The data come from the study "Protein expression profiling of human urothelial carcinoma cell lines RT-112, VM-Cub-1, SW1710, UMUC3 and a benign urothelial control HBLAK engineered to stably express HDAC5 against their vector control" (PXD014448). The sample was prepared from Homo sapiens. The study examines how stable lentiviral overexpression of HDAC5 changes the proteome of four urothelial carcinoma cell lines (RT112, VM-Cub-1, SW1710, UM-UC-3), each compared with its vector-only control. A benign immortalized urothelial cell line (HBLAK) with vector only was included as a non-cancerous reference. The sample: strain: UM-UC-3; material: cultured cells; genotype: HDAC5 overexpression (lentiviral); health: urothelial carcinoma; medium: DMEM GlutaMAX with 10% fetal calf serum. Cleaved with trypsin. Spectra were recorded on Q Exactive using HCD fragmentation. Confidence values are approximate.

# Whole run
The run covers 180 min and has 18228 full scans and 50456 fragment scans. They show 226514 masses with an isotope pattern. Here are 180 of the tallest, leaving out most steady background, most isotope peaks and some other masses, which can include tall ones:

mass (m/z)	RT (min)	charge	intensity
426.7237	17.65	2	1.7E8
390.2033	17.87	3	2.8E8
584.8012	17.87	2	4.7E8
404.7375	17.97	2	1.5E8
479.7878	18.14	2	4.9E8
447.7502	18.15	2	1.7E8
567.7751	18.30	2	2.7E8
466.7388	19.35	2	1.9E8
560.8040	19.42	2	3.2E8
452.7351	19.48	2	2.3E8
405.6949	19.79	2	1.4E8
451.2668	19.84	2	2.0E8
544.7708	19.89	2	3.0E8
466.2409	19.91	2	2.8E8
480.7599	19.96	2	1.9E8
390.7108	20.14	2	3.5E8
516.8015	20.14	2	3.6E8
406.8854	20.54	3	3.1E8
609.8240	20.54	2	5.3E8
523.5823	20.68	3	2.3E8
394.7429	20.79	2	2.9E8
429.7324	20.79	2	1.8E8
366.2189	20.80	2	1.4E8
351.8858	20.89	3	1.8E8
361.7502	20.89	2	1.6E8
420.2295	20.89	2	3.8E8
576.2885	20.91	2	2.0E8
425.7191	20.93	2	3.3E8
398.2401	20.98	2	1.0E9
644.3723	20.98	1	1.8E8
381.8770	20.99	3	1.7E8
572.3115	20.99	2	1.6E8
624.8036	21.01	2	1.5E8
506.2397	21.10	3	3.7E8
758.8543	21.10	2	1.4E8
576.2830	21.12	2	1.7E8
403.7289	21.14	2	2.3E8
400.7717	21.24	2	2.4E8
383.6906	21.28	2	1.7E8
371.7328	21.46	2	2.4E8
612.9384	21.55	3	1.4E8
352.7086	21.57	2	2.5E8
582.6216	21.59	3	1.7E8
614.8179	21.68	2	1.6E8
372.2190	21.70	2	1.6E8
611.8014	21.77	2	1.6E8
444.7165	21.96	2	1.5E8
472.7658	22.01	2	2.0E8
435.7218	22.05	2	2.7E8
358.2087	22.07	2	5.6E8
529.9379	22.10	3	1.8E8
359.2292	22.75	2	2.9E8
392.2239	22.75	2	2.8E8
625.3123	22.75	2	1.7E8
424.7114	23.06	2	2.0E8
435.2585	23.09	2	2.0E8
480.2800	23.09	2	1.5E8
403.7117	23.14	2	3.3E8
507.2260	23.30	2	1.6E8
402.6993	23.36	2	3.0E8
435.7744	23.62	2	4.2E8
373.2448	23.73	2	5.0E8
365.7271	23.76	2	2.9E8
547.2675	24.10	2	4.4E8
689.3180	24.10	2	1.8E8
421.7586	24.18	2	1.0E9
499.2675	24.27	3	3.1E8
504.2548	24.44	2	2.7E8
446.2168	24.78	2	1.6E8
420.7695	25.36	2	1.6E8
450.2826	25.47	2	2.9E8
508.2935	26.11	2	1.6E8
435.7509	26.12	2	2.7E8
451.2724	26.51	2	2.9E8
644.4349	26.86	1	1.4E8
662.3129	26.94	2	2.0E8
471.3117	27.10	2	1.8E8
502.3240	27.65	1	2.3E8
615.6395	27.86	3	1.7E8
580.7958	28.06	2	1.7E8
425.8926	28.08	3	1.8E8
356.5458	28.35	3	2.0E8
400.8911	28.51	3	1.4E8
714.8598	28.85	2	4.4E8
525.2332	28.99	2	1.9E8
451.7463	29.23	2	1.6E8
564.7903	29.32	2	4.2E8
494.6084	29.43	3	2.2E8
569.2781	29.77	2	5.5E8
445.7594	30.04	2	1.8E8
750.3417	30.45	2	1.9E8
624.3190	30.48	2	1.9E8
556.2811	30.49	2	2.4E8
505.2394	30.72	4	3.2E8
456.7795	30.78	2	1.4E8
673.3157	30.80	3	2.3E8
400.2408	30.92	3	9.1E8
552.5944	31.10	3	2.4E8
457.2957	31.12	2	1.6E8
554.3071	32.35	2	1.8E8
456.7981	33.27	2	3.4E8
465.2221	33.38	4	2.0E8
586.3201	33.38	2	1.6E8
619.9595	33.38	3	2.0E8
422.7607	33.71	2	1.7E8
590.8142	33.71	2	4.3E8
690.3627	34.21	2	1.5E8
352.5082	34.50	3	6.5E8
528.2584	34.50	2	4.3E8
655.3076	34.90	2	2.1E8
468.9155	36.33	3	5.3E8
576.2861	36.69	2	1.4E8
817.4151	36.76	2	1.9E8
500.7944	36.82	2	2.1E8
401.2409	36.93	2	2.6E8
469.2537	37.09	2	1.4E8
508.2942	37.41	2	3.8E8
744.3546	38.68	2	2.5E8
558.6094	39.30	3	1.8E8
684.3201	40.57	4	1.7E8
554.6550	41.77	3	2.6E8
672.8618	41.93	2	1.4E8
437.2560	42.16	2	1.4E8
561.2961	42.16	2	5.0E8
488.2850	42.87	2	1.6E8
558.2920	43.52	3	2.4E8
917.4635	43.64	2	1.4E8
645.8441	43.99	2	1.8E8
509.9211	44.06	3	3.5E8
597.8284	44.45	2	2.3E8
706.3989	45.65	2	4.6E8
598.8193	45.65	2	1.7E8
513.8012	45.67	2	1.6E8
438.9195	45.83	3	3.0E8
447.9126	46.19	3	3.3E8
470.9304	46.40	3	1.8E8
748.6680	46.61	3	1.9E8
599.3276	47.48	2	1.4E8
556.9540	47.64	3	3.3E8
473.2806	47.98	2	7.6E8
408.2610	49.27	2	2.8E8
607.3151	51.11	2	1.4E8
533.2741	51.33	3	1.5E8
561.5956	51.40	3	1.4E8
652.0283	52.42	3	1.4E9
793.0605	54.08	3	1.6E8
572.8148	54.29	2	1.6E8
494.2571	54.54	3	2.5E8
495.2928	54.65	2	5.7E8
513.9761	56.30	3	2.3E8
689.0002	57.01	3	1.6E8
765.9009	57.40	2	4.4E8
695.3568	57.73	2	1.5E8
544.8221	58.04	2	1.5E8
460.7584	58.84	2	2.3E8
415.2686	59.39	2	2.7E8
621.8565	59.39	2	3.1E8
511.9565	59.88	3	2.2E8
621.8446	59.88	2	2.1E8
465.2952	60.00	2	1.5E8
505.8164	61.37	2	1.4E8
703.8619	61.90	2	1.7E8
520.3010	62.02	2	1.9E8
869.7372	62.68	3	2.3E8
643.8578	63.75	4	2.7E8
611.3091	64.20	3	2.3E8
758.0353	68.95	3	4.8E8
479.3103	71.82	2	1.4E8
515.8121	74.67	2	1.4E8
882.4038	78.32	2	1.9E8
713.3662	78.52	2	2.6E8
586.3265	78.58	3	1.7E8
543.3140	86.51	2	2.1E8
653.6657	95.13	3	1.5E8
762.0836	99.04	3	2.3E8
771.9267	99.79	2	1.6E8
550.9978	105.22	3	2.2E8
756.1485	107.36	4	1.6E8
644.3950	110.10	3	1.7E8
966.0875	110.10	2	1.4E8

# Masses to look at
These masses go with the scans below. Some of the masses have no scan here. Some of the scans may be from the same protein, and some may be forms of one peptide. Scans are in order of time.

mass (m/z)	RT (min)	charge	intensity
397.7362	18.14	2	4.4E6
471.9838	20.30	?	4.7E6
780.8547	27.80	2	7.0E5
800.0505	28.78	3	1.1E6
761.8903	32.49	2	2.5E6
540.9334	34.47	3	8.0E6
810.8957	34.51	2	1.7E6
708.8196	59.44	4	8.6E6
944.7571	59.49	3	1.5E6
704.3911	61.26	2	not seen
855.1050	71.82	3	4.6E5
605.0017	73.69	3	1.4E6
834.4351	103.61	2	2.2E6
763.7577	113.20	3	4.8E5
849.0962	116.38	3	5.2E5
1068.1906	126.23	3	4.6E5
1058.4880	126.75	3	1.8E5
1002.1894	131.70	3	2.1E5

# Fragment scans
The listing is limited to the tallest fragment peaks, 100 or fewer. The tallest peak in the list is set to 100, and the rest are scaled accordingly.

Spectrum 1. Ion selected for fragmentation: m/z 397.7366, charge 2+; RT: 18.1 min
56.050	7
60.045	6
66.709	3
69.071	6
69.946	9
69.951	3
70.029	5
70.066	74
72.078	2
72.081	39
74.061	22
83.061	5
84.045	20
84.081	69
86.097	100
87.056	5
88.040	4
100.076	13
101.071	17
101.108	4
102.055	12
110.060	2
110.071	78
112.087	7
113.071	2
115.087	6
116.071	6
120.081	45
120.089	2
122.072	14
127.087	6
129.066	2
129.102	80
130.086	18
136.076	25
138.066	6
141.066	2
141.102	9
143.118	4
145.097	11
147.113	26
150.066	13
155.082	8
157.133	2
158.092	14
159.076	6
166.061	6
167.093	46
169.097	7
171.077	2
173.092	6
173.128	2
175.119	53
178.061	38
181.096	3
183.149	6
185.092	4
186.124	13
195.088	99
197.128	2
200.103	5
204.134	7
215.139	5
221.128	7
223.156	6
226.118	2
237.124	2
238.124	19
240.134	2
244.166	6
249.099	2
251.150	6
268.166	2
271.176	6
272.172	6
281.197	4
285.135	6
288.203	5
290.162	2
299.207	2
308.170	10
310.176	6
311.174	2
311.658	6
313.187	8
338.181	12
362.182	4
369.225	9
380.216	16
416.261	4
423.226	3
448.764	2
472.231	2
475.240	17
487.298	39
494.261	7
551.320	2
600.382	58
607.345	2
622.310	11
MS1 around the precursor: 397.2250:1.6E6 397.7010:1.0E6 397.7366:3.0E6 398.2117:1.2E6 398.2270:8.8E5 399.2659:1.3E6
Putative IDs: {"GHLAQLR": "high"}
Identified fragments: imm Q-NH3 84.05, imm L/I 86.10, imm Q 101.07, imm H 110.07, imm R-NH3 112.09, y1-NH3 158.09, a2 167.09, y1 175.12, b2 195.09, y2-NH3 271.18, y2 288.20, b3-H2O 290.16, b3 308.17, internal LAQ 313.19, y6++ 369.23, y3 416.26, y4 487.30, y5 600.38

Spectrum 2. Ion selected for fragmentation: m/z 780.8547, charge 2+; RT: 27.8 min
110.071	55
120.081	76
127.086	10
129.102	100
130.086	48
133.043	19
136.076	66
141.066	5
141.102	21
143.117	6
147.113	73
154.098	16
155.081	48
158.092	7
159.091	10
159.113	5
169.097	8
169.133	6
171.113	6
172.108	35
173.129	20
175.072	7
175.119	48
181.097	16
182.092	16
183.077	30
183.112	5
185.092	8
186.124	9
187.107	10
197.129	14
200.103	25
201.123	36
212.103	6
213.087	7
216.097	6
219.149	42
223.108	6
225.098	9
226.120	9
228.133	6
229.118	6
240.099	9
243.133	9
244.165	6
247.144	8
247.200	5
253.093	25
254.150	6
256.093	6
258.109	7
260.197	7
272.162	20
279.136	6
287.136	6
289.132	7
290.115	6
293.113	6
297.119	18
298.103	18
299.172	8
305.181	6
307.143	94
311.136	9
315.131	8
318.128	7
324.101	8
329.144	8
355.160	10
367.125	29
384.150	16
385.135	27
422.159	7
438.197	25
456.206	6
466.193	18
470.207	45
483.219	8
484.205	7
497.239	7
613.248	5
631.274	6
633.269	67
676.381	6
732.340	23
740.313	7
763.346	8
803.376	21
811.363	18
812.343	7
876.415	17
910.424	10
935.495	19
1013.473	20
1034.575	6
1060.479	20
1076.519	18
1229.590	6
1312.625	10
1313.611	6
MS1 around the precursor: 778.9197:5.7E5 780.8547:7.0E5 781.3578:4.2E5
Putative IDs: {"QADSVEQAVYYC[Carbamidomethyl]K": "high"}
Identified fragments: y1-H2O 129.10, y1-NH3 130.09, imm C(cam) 133.04, imm Y 136.08, internal AV-CO 143.12, y1 147.11, internal SV-CO 159.11, internal SV-H2O 169.10, internal AV 171.11, a2 172.11, b2-H2O 182.09, b2-NH3 183.08, internal SV 187.11, b2 200.10, internal VE-CO 201.12, internal VE 229.12, internal EQ-H2O 240.10, internal EQ 258.11, a3 287.14, y2-H2O 289.13, y2-NH3 290.12, b3-H2O 297.12, b3-NH3 298.10, internal QAV 299.17, y2 307.14, internal EQA-H2O 311.14, b3 315.13, internal YC[Carbamidomethyl] 324.10, internal EQA 329.14, b4-H2O 384.15, b4-NH3 385.14, y3 470.21, b5-H2O 483.22, b5-NH3 484.21, internal AVYY 497.24, b6-NH3 613.25, y4 633.27, y5 732.34, y6 803.38, b8-H2O 811.36, b8-NH3 812.34, b9-H2O 910.42, y8 1060.48

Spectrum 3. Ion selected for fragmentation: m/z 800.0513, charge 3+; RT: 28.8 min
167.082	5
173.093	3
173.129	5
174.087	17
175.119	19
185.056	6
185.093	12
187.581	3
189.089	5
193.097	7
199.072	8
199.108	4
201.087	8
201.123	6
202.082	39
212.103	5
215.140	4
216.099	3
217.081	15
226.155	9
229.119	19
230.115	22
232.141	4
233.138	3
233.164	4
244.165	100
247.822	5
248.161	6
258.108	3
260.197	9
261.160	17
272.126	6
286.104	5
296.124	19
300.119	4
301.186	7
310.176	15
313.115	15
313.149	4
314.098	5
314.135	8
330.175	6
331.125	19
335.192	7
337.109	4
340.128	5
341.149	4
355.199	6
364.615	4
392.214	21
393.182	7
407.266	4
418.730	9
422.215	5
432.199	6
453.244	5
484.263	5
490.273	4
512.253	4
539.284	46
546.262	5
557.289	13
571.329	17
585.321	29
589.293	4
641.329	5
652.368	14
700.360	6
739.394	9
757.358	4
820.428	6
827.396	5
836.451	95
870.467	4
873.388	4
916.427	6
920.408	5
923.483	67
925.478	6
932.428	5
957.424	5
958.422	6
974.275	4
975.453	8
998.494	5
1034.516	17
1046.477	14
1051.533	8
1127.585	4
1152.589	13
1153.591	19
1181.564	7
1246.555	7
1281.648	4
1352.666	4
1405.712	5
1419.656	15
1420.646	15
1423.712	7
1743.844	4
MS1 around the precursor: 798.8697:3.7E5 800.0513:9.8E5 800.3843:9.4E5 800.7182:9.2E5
Putative IDs: {"NSESESNKVAAETQSPSLFGSTK": "high"}
Identified fragments: internal SP-H2O 167.08, internal AE-CO 173.09, internal SL-CO 173.13, a2 174.09, b2-NH3 185.06, internal SP 185.09, internal ST 189.09, internal SE-H2O 199.07, internal AE 201.09, internal SL 201.12, b2 202.08, internal TQ-H2O 212.10, internal QS 216.10, internal SE 217.08, internal TQ 230.12, internal LF-CO 233.16, y2 248.16, internal LF 261.16, internal AAE 272.13, b3-H2O 313.12, internal QSP 313.15, b3-NH3 314.10, internal SNK 330.18, b3 331.13, y3 335.19, y4 392.21, y8++ 418.73, y9-H2O++ 453.24, y5 539.28, y6 652.37, y7 739.39, y8 836.45, y9 923.48, b9-H2O 957.42, b9-NH3 958.42, y20++ 1034.52, b10 1046.48, y10 1051.53, y11 1152.59, y11 M+1 1153.59, b12 1246.56, y13 1352.67, y14-H2O 1405.71, y14 1423.71

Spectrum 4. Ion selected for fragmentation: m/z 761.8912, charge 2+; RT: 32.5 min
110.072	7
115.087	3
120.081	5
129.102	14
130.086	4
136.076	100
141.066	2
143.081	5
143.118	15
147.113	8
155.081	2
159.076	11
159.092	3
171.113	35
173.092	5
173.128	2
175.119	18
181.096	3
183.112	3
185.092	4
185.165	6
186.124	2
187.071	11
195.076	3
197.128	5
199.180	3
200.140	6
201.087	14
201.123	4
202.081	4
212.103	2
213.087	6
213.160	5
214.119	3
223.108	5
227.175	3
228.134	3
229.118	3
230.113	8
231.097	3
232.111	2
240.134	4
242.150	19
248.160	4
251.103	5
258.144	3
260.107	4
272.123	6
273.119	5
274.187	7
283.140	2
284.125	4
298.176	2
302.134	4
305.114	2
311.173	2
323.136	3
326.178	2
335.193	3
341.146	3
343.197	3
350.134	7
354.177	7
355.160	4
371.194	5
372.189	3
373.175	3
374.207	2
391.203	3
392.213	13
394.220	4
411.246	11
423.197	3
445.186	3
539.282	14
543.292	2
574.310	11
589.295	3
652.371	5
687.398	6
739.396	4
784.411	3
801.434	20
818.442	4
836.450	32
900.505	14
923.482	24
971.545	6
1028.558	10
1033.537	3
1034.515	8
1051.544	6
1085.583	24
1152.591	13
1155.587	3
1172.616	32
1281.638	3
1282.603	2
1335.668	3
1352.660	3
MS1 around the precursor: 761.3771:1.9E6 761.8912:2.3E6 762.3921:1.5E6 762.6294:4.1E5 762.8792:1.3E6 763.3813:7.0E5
Compared with scan 3, this peptide measures about 875.36 Da lighter. Recurring here: that scan's y5, y6, y7, y8, y9, y10, y11 and y13. Shifted by that mass: that scan's b10 to 171.11 (b2 here), b12 to 371.19 (b4 here).
Putative IDs: {"VAAETQSPSLFGSTK": "high"}
Identified fragments: imm F 120.08, y1-H2O 129.10, y1-NH3 130.09, a2 143.12, y1 147.11, b2 171.11, b3 242.15, y2 248.16, internal AAE 272.12, internal AET-H2O 284.13, internal PSL 298.18, internal AET 302.13, y3 335.19, a4 343.20, b4 371.19, y4-H2O 374.21, y4 392.21, y5 539.28, internal PSLFGS 589.30, y6 652.37, y7 739.40, y8-H2O 818.44, y8 836.45, y9 923.48, y10-H2O 1033.54, y10-NH3 1034.52, y10 1051.54, y11 1152.59, y12 1281.64, y13 1352.66
Probably mixed in: DAYSGGAVNLYHVR (2+), giving y1 175.12, b2 187.07, y2 274.19, b3 350.13, y3 411.25, y4 574.31, y5 687.40, y6 801.43, y7 900.51, y8 971.55, y9 1028.56, y10 1085.58, y11 1172.62

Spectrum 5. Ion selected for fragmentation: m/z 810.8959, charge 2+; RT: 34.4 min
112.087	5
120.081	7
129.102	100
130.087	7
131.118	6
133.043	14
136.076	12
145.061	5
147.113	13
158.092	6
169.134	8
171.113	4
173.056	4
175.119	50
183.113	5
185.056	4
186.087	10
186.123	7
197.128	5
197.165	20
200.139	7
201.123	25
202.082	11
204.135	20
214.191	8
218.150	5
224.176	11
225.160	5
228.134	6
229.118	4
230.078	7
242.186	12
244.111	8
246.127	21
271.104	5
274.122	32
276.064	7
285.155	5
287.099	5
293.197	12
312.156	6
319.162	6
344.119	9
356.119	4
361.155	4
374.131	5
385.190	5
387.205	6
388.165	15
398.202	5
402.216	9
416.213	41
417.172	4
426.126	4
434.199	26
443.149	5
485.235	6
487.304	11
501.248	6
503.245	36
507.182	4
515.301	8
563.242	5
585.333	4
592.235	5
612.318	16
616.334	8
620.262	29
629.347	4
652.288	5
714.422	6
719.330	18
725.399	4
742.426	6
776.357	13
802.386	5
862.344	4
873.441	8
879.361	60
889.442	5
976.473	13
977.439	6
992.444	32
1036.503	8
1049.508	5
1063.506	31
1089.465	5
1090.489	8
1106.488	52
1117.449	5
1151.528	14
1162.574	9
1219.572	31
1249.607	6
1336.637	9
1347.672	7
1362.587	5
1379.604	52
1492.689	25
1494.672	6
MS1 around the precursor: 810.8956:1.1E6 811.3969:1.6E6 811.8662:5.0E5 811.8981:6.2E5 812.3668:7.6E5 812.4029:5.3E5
Putative IDs: {"KLC[Carbamidomethyl]LNIC[Carbamidomethyl]VGESGDR": "high"}
Identified fragments: imm R-NH3 112.09, imm C(cam) 133.04, y1-NH3 158.09, y1 175.12, a2 214.19, b2-H2O 224.18, b2-NH3 225.16, b2 242.19, b3-NH3 385.19, internal LC[Carbamidomethyl]L 387.21, internal C[Carbamidomethyl]LN 388.17, b3 402.22, y4-NH3 417.17, y4 434.20, a4 487.30, internal LC[Carbamidomethyl]LN 501.25, b4 515.30, y5 563.24, b5-NH3 612.32, y6 620.26, b5 629.35, y7 719.33, b6-NH3 725.40, b6 742.43, precursor-NH3++ 802.39, y8 879.36, y9 992.44, y10-NH3 1089.47, y10 1106.49, y11 1219.57, y12-NH3 1362.59, y12 1379.60, y13 1492.69
Probably mixed in: GDNSSVSSLC[Carbamidomethyl]ISPDGK (2+), giving y1 147.11, b2 173.06, y2 204.14, b3 287.10, y3 319.16, b4 374.13, y4 416.21, y5 503.25, y7 776.36, y8 889.44, y9 976.47, y10 1063.51, y11 1162.57, y12 1249.61, y13 1336.64

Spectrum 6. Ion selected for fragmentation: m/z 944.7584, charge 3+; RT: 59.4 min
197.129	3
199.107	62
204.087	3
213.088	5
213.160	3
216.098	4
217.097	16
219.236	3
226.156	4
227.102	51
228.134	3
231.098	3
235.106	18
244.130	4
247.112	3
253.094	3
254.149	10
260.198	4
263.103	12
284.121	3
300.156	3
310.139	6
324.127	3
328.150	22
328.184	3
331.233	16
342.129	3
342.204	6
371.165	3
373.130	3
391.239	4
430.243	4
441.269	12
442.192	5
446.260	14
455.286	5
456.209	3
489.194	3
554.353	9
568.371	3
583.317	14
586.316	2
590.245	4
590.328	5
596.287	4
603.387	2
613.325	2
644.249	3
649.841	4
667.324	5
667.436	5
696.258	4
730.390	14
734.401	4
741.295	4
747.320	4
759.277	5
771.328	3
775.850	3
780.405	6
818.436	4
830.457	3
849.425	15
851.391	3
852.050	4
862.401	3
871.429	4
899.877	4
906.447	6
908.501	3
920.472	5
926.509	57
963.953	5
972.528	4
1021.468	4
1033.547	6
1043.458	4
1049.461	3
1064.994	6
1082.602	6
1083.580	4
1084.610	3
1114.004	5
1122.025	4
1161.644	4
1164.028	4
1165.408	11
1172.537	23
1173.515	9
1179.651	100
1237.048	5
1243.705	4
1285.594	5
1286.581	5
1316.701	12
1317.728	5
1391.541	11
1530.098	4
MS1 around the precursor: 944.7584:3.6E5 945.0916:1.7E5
Putative IDs: {"FDPETNSDDAC[Carbamidomethyl]TYHPGVPVFHDALK": "high"}
Identified fragments: internal VP 197.13, internal PE-CO 199.11, internal DP 213.09, internal TN 216.10, internal PE 227.10, internal ET 231.10, a2 235.11, internal HD 253.09, internal PGV 254.15, y2 260.20, b2 263.10, internal DAL 300.16, internal PET-H2O 310.14, internal HDA 324.13, internal PET 328.15, y3 331.23, internal DPE 342.13, internal PETN 442.19, y4 446.26, b4 489.19, y5 583.32, b5 590.25, y11++ 590.33, internal PETNSD 644.25, y12-H2O++ 649.84, internal PVFHDA 667.32, y6 730.39, y15-NH3++ 862.40, y16++ 906.45, y8-H2O 908.50, y8 926.51, y17++ 963.95, y18++ 1021.47, y19++ 1064.99, y10 1082.60, y20++ 1122.03, y11-H2O 1161.64, y21-NH3++ 1164.03, y21++ 1172.54, y11 1179.65, y22++ 1237.05, y23++ 1285.59, y12 1316.70

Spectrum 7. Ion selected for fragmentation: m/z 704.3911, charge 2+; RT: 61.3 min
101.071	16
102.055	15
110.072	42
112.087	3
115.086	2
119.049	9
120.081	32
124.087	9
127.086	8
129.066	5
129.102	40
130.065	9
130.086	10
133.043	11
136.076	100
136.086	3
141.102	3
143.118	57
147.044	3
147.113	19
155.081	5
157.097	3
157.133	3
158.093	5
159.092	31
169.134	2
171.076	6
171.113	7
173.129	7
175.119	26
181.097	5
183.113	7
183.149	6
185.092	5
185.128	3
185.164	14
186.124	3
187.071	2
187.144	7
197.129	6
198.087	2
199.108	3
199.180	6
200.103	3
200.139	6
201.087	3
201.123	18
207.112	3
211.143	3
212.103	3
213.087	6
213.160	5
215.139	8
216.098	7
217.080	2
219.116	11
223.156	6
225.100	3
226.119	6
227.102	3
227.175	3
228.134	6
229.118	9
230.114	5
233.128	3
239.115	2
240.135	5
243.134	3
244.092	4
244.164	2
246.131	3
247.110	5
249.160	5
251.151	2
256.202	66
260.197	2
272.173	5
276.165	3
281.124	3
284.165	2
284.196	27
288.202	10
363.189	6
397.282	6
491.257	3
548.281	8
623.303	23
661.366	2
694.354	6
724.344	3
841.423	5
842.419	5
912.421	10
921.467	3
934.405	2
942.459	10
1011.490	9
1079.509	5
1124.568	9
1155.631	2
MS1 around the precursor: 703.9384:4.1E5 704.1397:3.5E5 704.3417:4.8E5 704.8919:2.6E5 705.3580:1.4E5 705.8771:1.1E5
Putative IDs: {"[Carbamidomethyl]-LLIVSTTPYSEK": "fairly high"}
Identified fragments: imm E 102.06, y1-H2O 129.10, y1-NH3 130.09, imm Y 136.08, a1 143.12, y1 147.11, b1 171.11, a2 256.20, b2 284.20, y3 363.19, b3 397.28, y5 623.30, y6 724.34, y8 912.42, y9 1011.49, y10 1124.57

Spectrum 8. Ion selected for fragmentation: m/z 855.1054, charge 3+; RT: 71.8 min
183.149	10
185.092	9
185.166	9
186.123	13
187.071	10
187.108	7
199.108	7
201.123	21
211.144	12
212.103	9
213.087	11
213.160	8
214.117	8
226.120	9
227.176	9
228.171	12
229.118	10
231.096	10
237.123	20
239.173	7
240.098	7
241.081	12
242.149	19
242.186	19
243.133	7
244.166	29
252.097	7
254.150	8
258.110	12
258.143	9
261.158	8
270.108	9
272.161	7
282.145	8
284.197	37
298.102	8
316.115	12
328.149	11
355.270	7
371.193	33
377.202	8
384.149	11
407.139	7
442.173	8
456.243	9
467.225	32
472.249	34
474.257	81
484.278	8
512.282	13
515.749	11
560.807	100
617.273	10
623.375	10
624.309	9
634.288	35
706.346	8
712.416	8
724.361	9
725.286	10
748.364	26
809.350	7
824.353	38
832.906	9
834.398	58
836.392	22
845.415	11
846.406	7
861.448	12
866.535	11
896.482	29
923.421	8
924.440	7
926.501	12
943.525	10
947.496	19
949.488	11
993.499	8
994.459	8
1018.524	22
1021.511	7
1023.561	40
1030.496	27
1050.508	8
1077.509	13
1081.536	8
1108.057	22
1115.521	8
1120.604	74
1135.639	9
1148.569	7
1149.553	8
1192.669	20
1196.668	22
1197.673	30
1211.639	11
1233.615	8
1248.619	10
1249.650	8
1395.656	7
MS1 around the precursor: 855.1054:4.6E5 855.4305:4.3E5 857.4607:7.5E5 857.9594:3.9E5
Putative IDs: {"ISFPPSC[Carbamidomethyl]PDAVVATPPGASPPVKDR as its M+1 isotope": "low"}
Identified fragments: b2 201.12, y10++ 512.28, y11++ 560.81, y9 926.50, y10 1023.56, y22++ 1108.06, y11 1120.60

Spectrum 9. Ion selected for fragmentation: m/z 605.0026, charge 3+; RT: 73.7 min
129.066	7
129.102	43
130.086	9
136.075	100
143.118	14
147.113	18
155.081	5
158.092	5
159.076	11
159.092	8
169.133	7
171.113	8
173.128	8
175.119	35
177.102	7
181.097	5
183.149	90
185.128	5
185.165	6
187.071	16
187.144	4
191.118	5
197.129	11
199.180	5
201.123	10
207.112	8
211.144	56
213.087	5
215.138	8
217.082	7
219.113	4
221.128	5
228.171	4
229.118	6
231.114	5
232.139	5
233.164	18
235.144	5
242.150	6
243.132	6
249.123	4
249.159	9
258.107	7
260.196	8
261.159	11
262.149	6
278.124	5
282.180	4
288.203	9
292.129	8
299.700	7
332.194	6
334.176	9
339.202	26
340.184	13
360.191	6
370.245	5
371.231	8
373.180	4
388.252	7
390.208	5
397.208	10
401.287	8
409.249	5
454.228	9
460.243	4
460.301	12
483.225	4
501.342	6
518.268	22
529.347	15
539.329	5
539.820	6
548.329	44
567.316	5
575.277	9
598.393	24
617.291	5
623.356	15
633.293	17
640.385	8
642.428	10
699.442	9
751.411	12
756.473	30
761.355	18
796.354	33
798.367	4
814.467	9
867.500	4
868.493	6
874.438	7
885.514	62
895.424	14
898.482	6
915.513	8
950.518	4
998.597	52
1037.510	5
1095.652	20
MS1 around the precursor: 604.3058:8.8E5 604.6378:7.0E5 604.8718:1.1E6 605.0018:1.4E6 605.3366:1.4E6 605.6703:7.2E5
Putative IDs: {"KFIAYQFTDTPLQIK": "high"}
Identified fragments: y1-H2O 129.10, y1-NH3 130.09, imm Y 136.08, y1 147.11, y2 260.20, y5++ 299.70, y3-H2O 370.25, y3-NH3 371.23, y3 388.25, y4 501.34, y5 598.39, b5 623.36, y6 699.44, b6 751.41, y7 814.47, b7 898.48, y8 915.51
Probably mixed in: YGPIADVSIVYDQQSR (3+), giving y1 175.12, y2 262.15, y3 390.21, y4 518.27, b6 617.29, y5 633.29, y6 796.35, y7 895.42

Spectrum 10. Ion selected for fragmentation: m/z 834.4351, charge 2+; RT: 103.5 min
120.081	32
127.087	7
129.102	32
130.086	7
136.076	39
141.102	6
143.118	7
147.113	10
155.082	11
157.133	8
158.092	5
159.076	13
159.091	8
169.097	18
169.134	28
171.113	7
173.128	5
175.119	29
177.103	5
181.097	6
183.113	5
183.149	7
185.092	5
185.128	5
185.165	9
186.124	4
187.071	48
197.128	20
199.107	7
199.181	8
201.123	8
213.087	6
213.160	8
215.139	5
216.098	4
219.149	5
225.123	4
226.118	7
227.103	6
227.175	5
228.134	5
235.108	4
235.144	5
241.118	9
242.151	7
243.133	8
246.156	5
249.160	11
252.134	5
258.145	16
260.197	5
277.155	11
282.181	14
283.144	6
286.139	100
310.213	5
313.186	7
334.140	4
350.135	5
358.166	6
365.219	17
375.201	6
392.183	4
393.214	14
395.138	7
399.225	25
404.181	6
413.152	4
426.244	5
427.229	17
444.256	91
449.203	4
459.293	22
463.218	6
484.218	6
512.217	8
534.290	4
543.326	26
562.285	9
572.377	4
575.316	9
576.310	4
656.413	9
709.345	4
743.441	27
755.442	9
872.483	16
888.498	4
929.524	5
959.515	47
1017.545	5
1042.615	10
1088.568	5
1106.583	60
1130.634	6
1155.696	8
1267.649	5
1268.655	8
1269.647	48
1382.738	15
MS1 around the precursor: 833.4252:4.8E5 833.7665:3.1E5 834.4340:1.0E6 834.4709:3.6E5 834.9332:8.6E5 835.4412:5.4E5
Putative IDs: {"DAVLYFSESLVPTAR": "high"}
Identified fragments: imm F 120.08, imm Y 136.08, internal AV-CO 143.12, y1-NH3 158.09, a2 159.08, internal VP-CO 169.13, internal AV 171.11, internal SL-CO 173.13, y1 175.12, internal PT-H2O 181.10, internal SL-H2O 183.11, internal VL-CO 185.17, b2 187.07, internal VP 197.13, internal PT 199.11, internal SL 201.12, internal VL 213.16, internal FS 235.11, y2 246.16, internal LY-CO 249.16, a3 258.15, internal LY 277.16, b3 286.14, internal LVP 310.21, b4 399.23, y4-H2O 426.24, y4-NH3 427.23, y4 444.26, a5 534.29, y5 543.33, b5 562.29, y6 656.41, y7 743.44, y8 872.48, y9 959.52, y10-H2O 1088.57, y10 1106.58, y11 1269.65, y12 1382.74

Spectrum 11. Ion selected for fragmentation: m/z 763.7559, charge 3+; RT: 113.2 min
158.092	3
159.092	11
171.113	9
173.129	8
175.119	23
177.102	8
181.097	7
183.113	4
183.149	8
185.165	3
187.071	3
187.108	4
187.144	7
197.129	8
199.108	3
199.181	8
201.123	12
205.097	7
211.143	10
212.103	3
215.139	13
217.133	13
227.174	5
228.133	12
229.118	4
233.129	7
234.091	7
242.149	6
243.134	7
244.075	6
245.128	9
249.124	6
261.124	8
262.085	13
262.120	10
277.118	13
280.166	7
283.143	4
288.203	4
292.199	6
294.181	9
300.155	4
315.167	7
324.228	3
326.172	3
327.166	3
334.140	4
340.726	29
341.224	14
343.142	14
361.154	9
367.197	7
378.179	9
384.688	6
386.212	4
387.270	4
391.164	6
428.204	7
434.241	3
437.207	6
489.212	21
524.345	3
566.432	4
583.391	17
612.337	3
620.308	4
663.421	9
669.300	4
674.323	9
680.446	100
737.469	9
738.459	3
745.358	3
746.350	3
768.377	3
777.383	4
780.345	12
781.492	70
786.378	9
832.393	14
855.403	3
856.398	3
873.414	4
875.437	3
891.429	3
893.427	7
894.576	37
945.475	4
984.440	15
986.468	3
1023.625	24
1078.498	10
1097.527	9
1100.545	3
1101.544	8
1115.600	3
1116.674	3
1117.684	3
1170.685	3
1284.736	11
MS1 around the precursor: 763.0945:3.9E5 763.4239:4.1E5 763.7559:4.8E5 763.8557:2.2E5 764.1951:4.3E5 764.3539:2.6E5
Putative IDs: unidentified

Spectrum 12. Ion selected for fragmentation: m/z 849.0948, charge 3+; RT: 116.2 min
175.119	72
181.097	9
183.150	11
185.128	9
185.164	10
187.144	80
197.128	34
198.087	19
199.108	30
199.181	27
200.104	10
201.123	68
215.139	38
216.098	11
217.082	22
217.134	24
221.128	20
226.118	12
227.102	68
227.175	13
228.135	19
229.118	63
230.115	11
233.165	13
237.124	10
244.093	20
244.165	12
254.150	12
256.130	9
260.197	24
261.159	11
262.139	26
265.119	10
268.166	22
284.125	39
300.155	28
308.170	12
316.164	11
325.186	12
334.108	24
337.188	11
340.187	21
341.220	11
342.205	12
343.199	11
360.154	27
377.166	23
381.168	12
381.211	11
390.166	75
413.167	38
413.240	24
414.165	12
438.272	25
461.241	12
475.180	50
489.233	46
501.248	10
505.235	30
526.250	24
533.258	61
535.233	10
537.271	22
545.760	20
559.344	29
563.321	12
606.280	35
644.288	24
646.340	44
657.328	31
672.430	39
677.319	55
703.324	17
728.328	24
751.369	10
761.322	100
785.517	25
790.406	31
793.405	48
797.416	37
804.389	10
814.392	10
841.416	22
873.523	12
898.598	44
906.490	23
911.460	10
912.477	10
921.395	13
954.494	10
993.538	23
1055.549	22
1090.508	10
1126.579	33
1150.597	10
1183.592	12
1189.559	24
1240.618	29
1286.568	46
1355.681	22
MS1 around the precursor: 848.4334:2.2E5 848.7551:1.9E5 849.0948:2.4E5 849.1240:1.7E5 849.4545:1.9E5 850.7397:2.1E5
Putative IDs: {"TIPEYVPAFANTGGGYLFIGVDDK as its M+1 isotope": "fairly high"}
Identified fragments: a2 187.14, b2-H2O 197.13, b2 215.14, y2 262.14, y3 377.17, y5 533.26, y6 646.34, y7 793.41, y8 906.49, y10 1126.58, y11 1183.59, y12 1240.62

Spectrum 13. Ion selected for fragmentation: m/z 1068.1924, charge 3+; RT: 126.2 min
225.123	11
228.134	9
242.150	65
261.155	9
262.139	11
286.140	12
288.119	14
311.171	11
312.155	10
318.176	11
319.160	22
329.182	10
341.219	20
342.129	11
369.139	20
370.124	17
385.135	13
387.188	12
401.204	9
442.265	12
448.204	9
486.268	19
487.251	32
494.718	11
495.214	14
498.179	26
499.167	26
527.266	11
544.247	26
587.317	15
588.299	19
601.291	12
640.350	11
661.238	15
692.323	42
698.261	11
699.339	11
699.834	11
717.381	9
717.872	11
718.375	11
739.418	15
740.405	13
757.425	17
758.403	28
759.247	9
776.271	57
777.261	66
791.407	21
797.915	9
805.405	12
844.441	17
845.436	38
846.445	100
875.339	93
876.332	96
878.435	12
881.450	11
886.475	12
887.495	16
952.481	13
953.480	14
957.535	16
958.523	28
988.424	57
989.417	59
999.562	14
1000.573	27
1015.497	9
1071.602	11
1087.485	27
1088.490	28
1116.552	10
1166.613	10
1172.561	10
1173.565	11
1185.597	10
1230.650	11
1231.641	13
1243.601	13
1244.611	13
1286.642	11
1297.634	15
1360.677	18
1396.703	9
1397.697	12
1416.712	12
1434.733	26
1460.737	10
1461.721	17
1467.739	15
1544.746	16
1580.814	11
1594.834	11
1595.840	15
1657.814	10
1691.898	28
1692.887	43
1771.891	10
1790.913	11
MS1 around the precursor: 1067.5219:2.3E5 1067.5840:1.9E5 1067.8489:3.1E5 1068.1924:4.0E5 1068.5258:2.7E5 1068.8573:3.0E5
Putative IDs: {"ETGDETTVWQALTLLEEGLTHSPSNAQFK": "fairly high"}
Identified fragments: b3 288.12, b4-H2O 385.14, y13-H2O++ 699.34, y13-NH3++ 699.83, y7 791.41, y8 878.44, y9 1015.50, y10 1116.55, y21++ 1185.60, y12 1286.64, y13-H2O 1397.70, y14 1544.75, y15 1657.81
Probably mixed in: VLTDAVDDITSIDDFLAVSENHILEDVNK (3+), giving y2 261.16, y6 717.38, y11 1297.63, y12 1396.70, y13 1467.74

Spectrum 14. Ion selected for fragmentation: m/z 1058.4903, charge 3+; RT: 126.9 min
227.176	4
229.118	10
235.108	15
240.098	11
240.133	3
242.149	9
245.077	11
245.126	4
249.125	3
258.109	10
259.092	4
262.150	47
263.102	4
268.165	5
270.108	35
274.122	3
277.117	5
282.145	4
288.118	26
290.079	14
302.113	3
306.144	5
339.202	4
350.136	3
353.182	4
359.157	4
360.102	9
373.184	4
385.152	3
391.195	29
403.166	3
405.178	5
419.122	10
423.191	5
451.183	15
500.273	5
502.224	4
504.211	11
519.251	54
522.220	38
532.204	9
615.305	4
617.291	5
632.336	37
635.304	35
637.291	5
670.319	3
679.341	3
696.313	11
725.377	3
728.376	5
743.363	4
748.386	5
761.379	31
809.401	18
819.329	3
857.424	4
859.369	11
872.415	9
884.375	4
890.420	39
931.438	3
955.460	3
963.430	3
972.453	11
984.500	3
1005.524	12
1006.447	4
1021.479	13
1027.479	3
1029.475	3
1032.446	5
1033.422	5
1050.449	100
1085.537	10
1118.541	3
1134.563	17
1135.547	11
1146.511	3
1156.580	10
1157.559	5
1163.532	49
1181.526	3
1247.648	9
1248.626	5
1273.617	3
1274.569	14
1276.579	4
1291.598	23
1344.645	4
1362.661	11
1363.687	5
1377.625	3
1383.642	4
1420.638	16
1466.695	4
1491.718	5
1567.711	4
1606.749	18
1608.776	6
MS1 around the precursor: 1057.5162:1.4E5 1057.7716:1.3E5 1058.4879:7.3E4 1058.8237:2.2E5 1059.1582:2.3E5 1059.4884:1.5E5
Putative IDs: {"DTAYAIIKEELDEDFEQLC[Carbamidomethyl]EEIQESR": "high"}
Identified fragments: internal II 227.18, internal LD 229.12, internal AY 235.11, internal EQ-H2O 240.10, internal QL 242.15, internal DE 245.08, y2-NH3 245.13, internal FE-CO 249.13, internal EQ 258.11, internal EE 259.09, y2 262.15, internal DF 263.10, b3-H2O 270.11, internal LC[Carbamidomethyl] 274.12, internal FE 277.12, b3 288.12, internal C[Carbamidomethyl]E 290.08, internal AYA 306.14, internal DED 360.10, y3-H2O 373.18, internal LC[Carbamidomethyl]E-H2O 385.15, y3 391.20, internal LC[Carbamidomethyl]E 403.17, internal FEQ 405.18, internal C[Carbamidomethyl]EE 419.12, b4 451.18, internal IKEE 500.27, y4-NH3 502.22, b5-H2O 504.21, y4 519.25, b5 522.22, internal LC[Carbamidomethyl]EE 532.20, y5-NH3 615.31, b6-H2O 617.29, y5 632.34, b6 635.30, y10-H2O++ 637.29, y6-H2O 743.36, b7 748.39, y6 761.38, y7-H2O 872.42, y7 890.42, b9 1005.52, y8-H2O 1032.45, y8-NH3 1033.42, y8 1050.45, b10 1134.56, y9-NH3 1146.51, y9 1163.53, b11 1247.65, y10-NH3 1274.57, y10 1291.60, y11 1420.64, b13 1491.72, y12 1567.71, b14 1606.75

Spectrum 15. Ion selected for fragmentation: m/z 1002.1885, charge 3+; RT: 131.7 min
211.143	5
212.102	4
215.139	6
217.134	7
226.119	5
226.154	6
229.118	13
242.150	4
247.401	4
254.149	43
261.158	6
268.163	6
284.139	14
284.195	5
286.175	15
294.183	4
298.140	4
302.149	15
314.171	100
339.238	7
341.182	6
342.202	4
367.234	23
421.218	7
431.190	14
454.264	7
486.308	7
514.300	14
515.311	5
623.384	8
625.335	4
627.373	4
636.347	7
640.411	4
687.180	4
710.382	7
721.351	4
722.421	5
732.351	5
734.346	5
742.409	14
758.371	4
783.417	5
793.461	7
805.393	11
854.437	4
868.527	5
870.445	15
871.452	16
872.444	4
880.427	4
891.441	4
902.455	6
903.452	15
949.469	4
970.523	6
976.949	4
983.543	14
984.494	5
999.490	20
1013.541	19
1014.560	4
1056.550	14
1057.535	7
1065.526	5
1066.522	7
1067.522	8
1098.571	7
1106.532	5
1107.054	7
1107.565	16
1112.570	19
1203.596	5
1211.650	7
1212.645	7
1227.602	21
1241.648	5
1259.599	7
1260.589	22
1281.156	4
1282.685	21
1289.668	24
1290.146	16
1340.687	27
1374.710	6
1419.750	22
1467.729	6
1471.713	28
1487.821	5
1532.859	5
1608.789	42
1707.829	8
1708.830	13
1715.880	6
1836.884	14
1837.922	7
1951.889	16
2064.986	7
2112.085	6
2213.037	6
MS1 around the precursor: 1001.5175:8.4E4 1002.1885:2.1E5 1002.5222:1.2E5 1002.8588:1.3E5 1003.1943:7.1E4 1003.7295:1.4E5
Putative IDs: {"AEIIPGVLFIDEVHMLDIESFSFLNR": "high"}
Identified fragments: internal PGV 254.15, internal IPG 268.16, a3 286.18, b3 314.17, internal LDI 342.20, internal IPGV 367.23, internal PGVLF 514.30, y5 636.35, y6 783.42, y14++ 854.44, y7 870.45, y7 M+1 871.45, y8 999.49, y18++ 1106.53, y9 1112.57, y20-H2O++ 1203.60, y10 1227.60, y22-NH3++ 1281.16, y22++ 1289.67, y11 1340.69, y12 1471.71, y13 1608.79, y14 1707.83, y14 M+1 1708.83, y15 1836.88, y16 1951.89, y17 2064.99

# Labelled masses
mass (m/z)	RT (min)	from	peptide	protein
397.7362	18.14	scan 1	GHLAQLR	AFAP1L2
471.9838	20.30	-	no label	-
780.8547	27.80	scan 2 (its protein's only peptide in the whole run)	QADSVEQAVYYC[Carbamidomethyl]K	ADNP (rests on one peptide)
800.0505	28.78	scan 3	NSESESNKVAAETQSPSLFGSTK	NUP50
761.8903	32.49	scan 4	VAAETQSPSLFGSTK	NUP50
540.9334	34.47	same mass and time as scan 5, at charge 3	KLC[Carbamidomethyl]LNIC[Carbamidomethyl]VGESGDR	RPL11
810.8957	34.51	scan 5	KLC[Carbamidomethyl]LNIC[Carbamidomethyl]VGESGDR	RPL11
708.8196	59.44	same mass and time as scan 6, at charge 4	FDPETNSDDAC[Carbamidomethyl]TYHPGVPVFHDALK	CHORDC1
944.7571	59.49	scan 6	FDPETNSDDAC[Carbamidomethyl]TYHPGVPVFHDALK	CHORDC1
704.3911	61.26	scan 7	[Carbamidomethyl]-LLIVSTTPYSEK	RUVBL2
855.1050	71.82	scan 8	ISFPPSC[Carbamidomethyl]PDAVVATPPGASPPVKDR as its M+1 isotope (uncertain)	AFAP1L2, if the peptide is right
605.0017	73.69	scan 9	KFIAYQFTDTPLQIK	SUPT5H
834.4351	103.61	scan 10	DAVLYFSESLVPTAR	GCN1
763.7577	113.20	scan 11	no label	-
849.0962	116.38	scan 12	TIPEYVPAFANTGGGYLFIGVDDK as its M+1 isotope	SLFN11
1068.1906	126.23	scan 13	ETGDETTVWQALTLLEEGLTHSPSNAQFK	NAA25
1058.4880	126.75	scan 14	DTAYAIIKEELDEDFEQLC[Carbamidomethyl]EEIQESR	ATAD2
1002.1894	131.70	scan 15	AEIIPGVLFIDEVHMLDIESFSFLNR	RUVBL2

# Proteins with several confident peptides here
- Scans 3 and 4: 2 peptides of Nuclear pore complex protein Nup50 (NUP50, Q9UKX7). These scans cover residues 207-229 of its 468 residues.
- Scans 7 and 15: 2 peptides of RuvB-like 2 (RUVBL2, Q9Y230). These scans cover residues 289-314 and 354-365 of its 463 residues.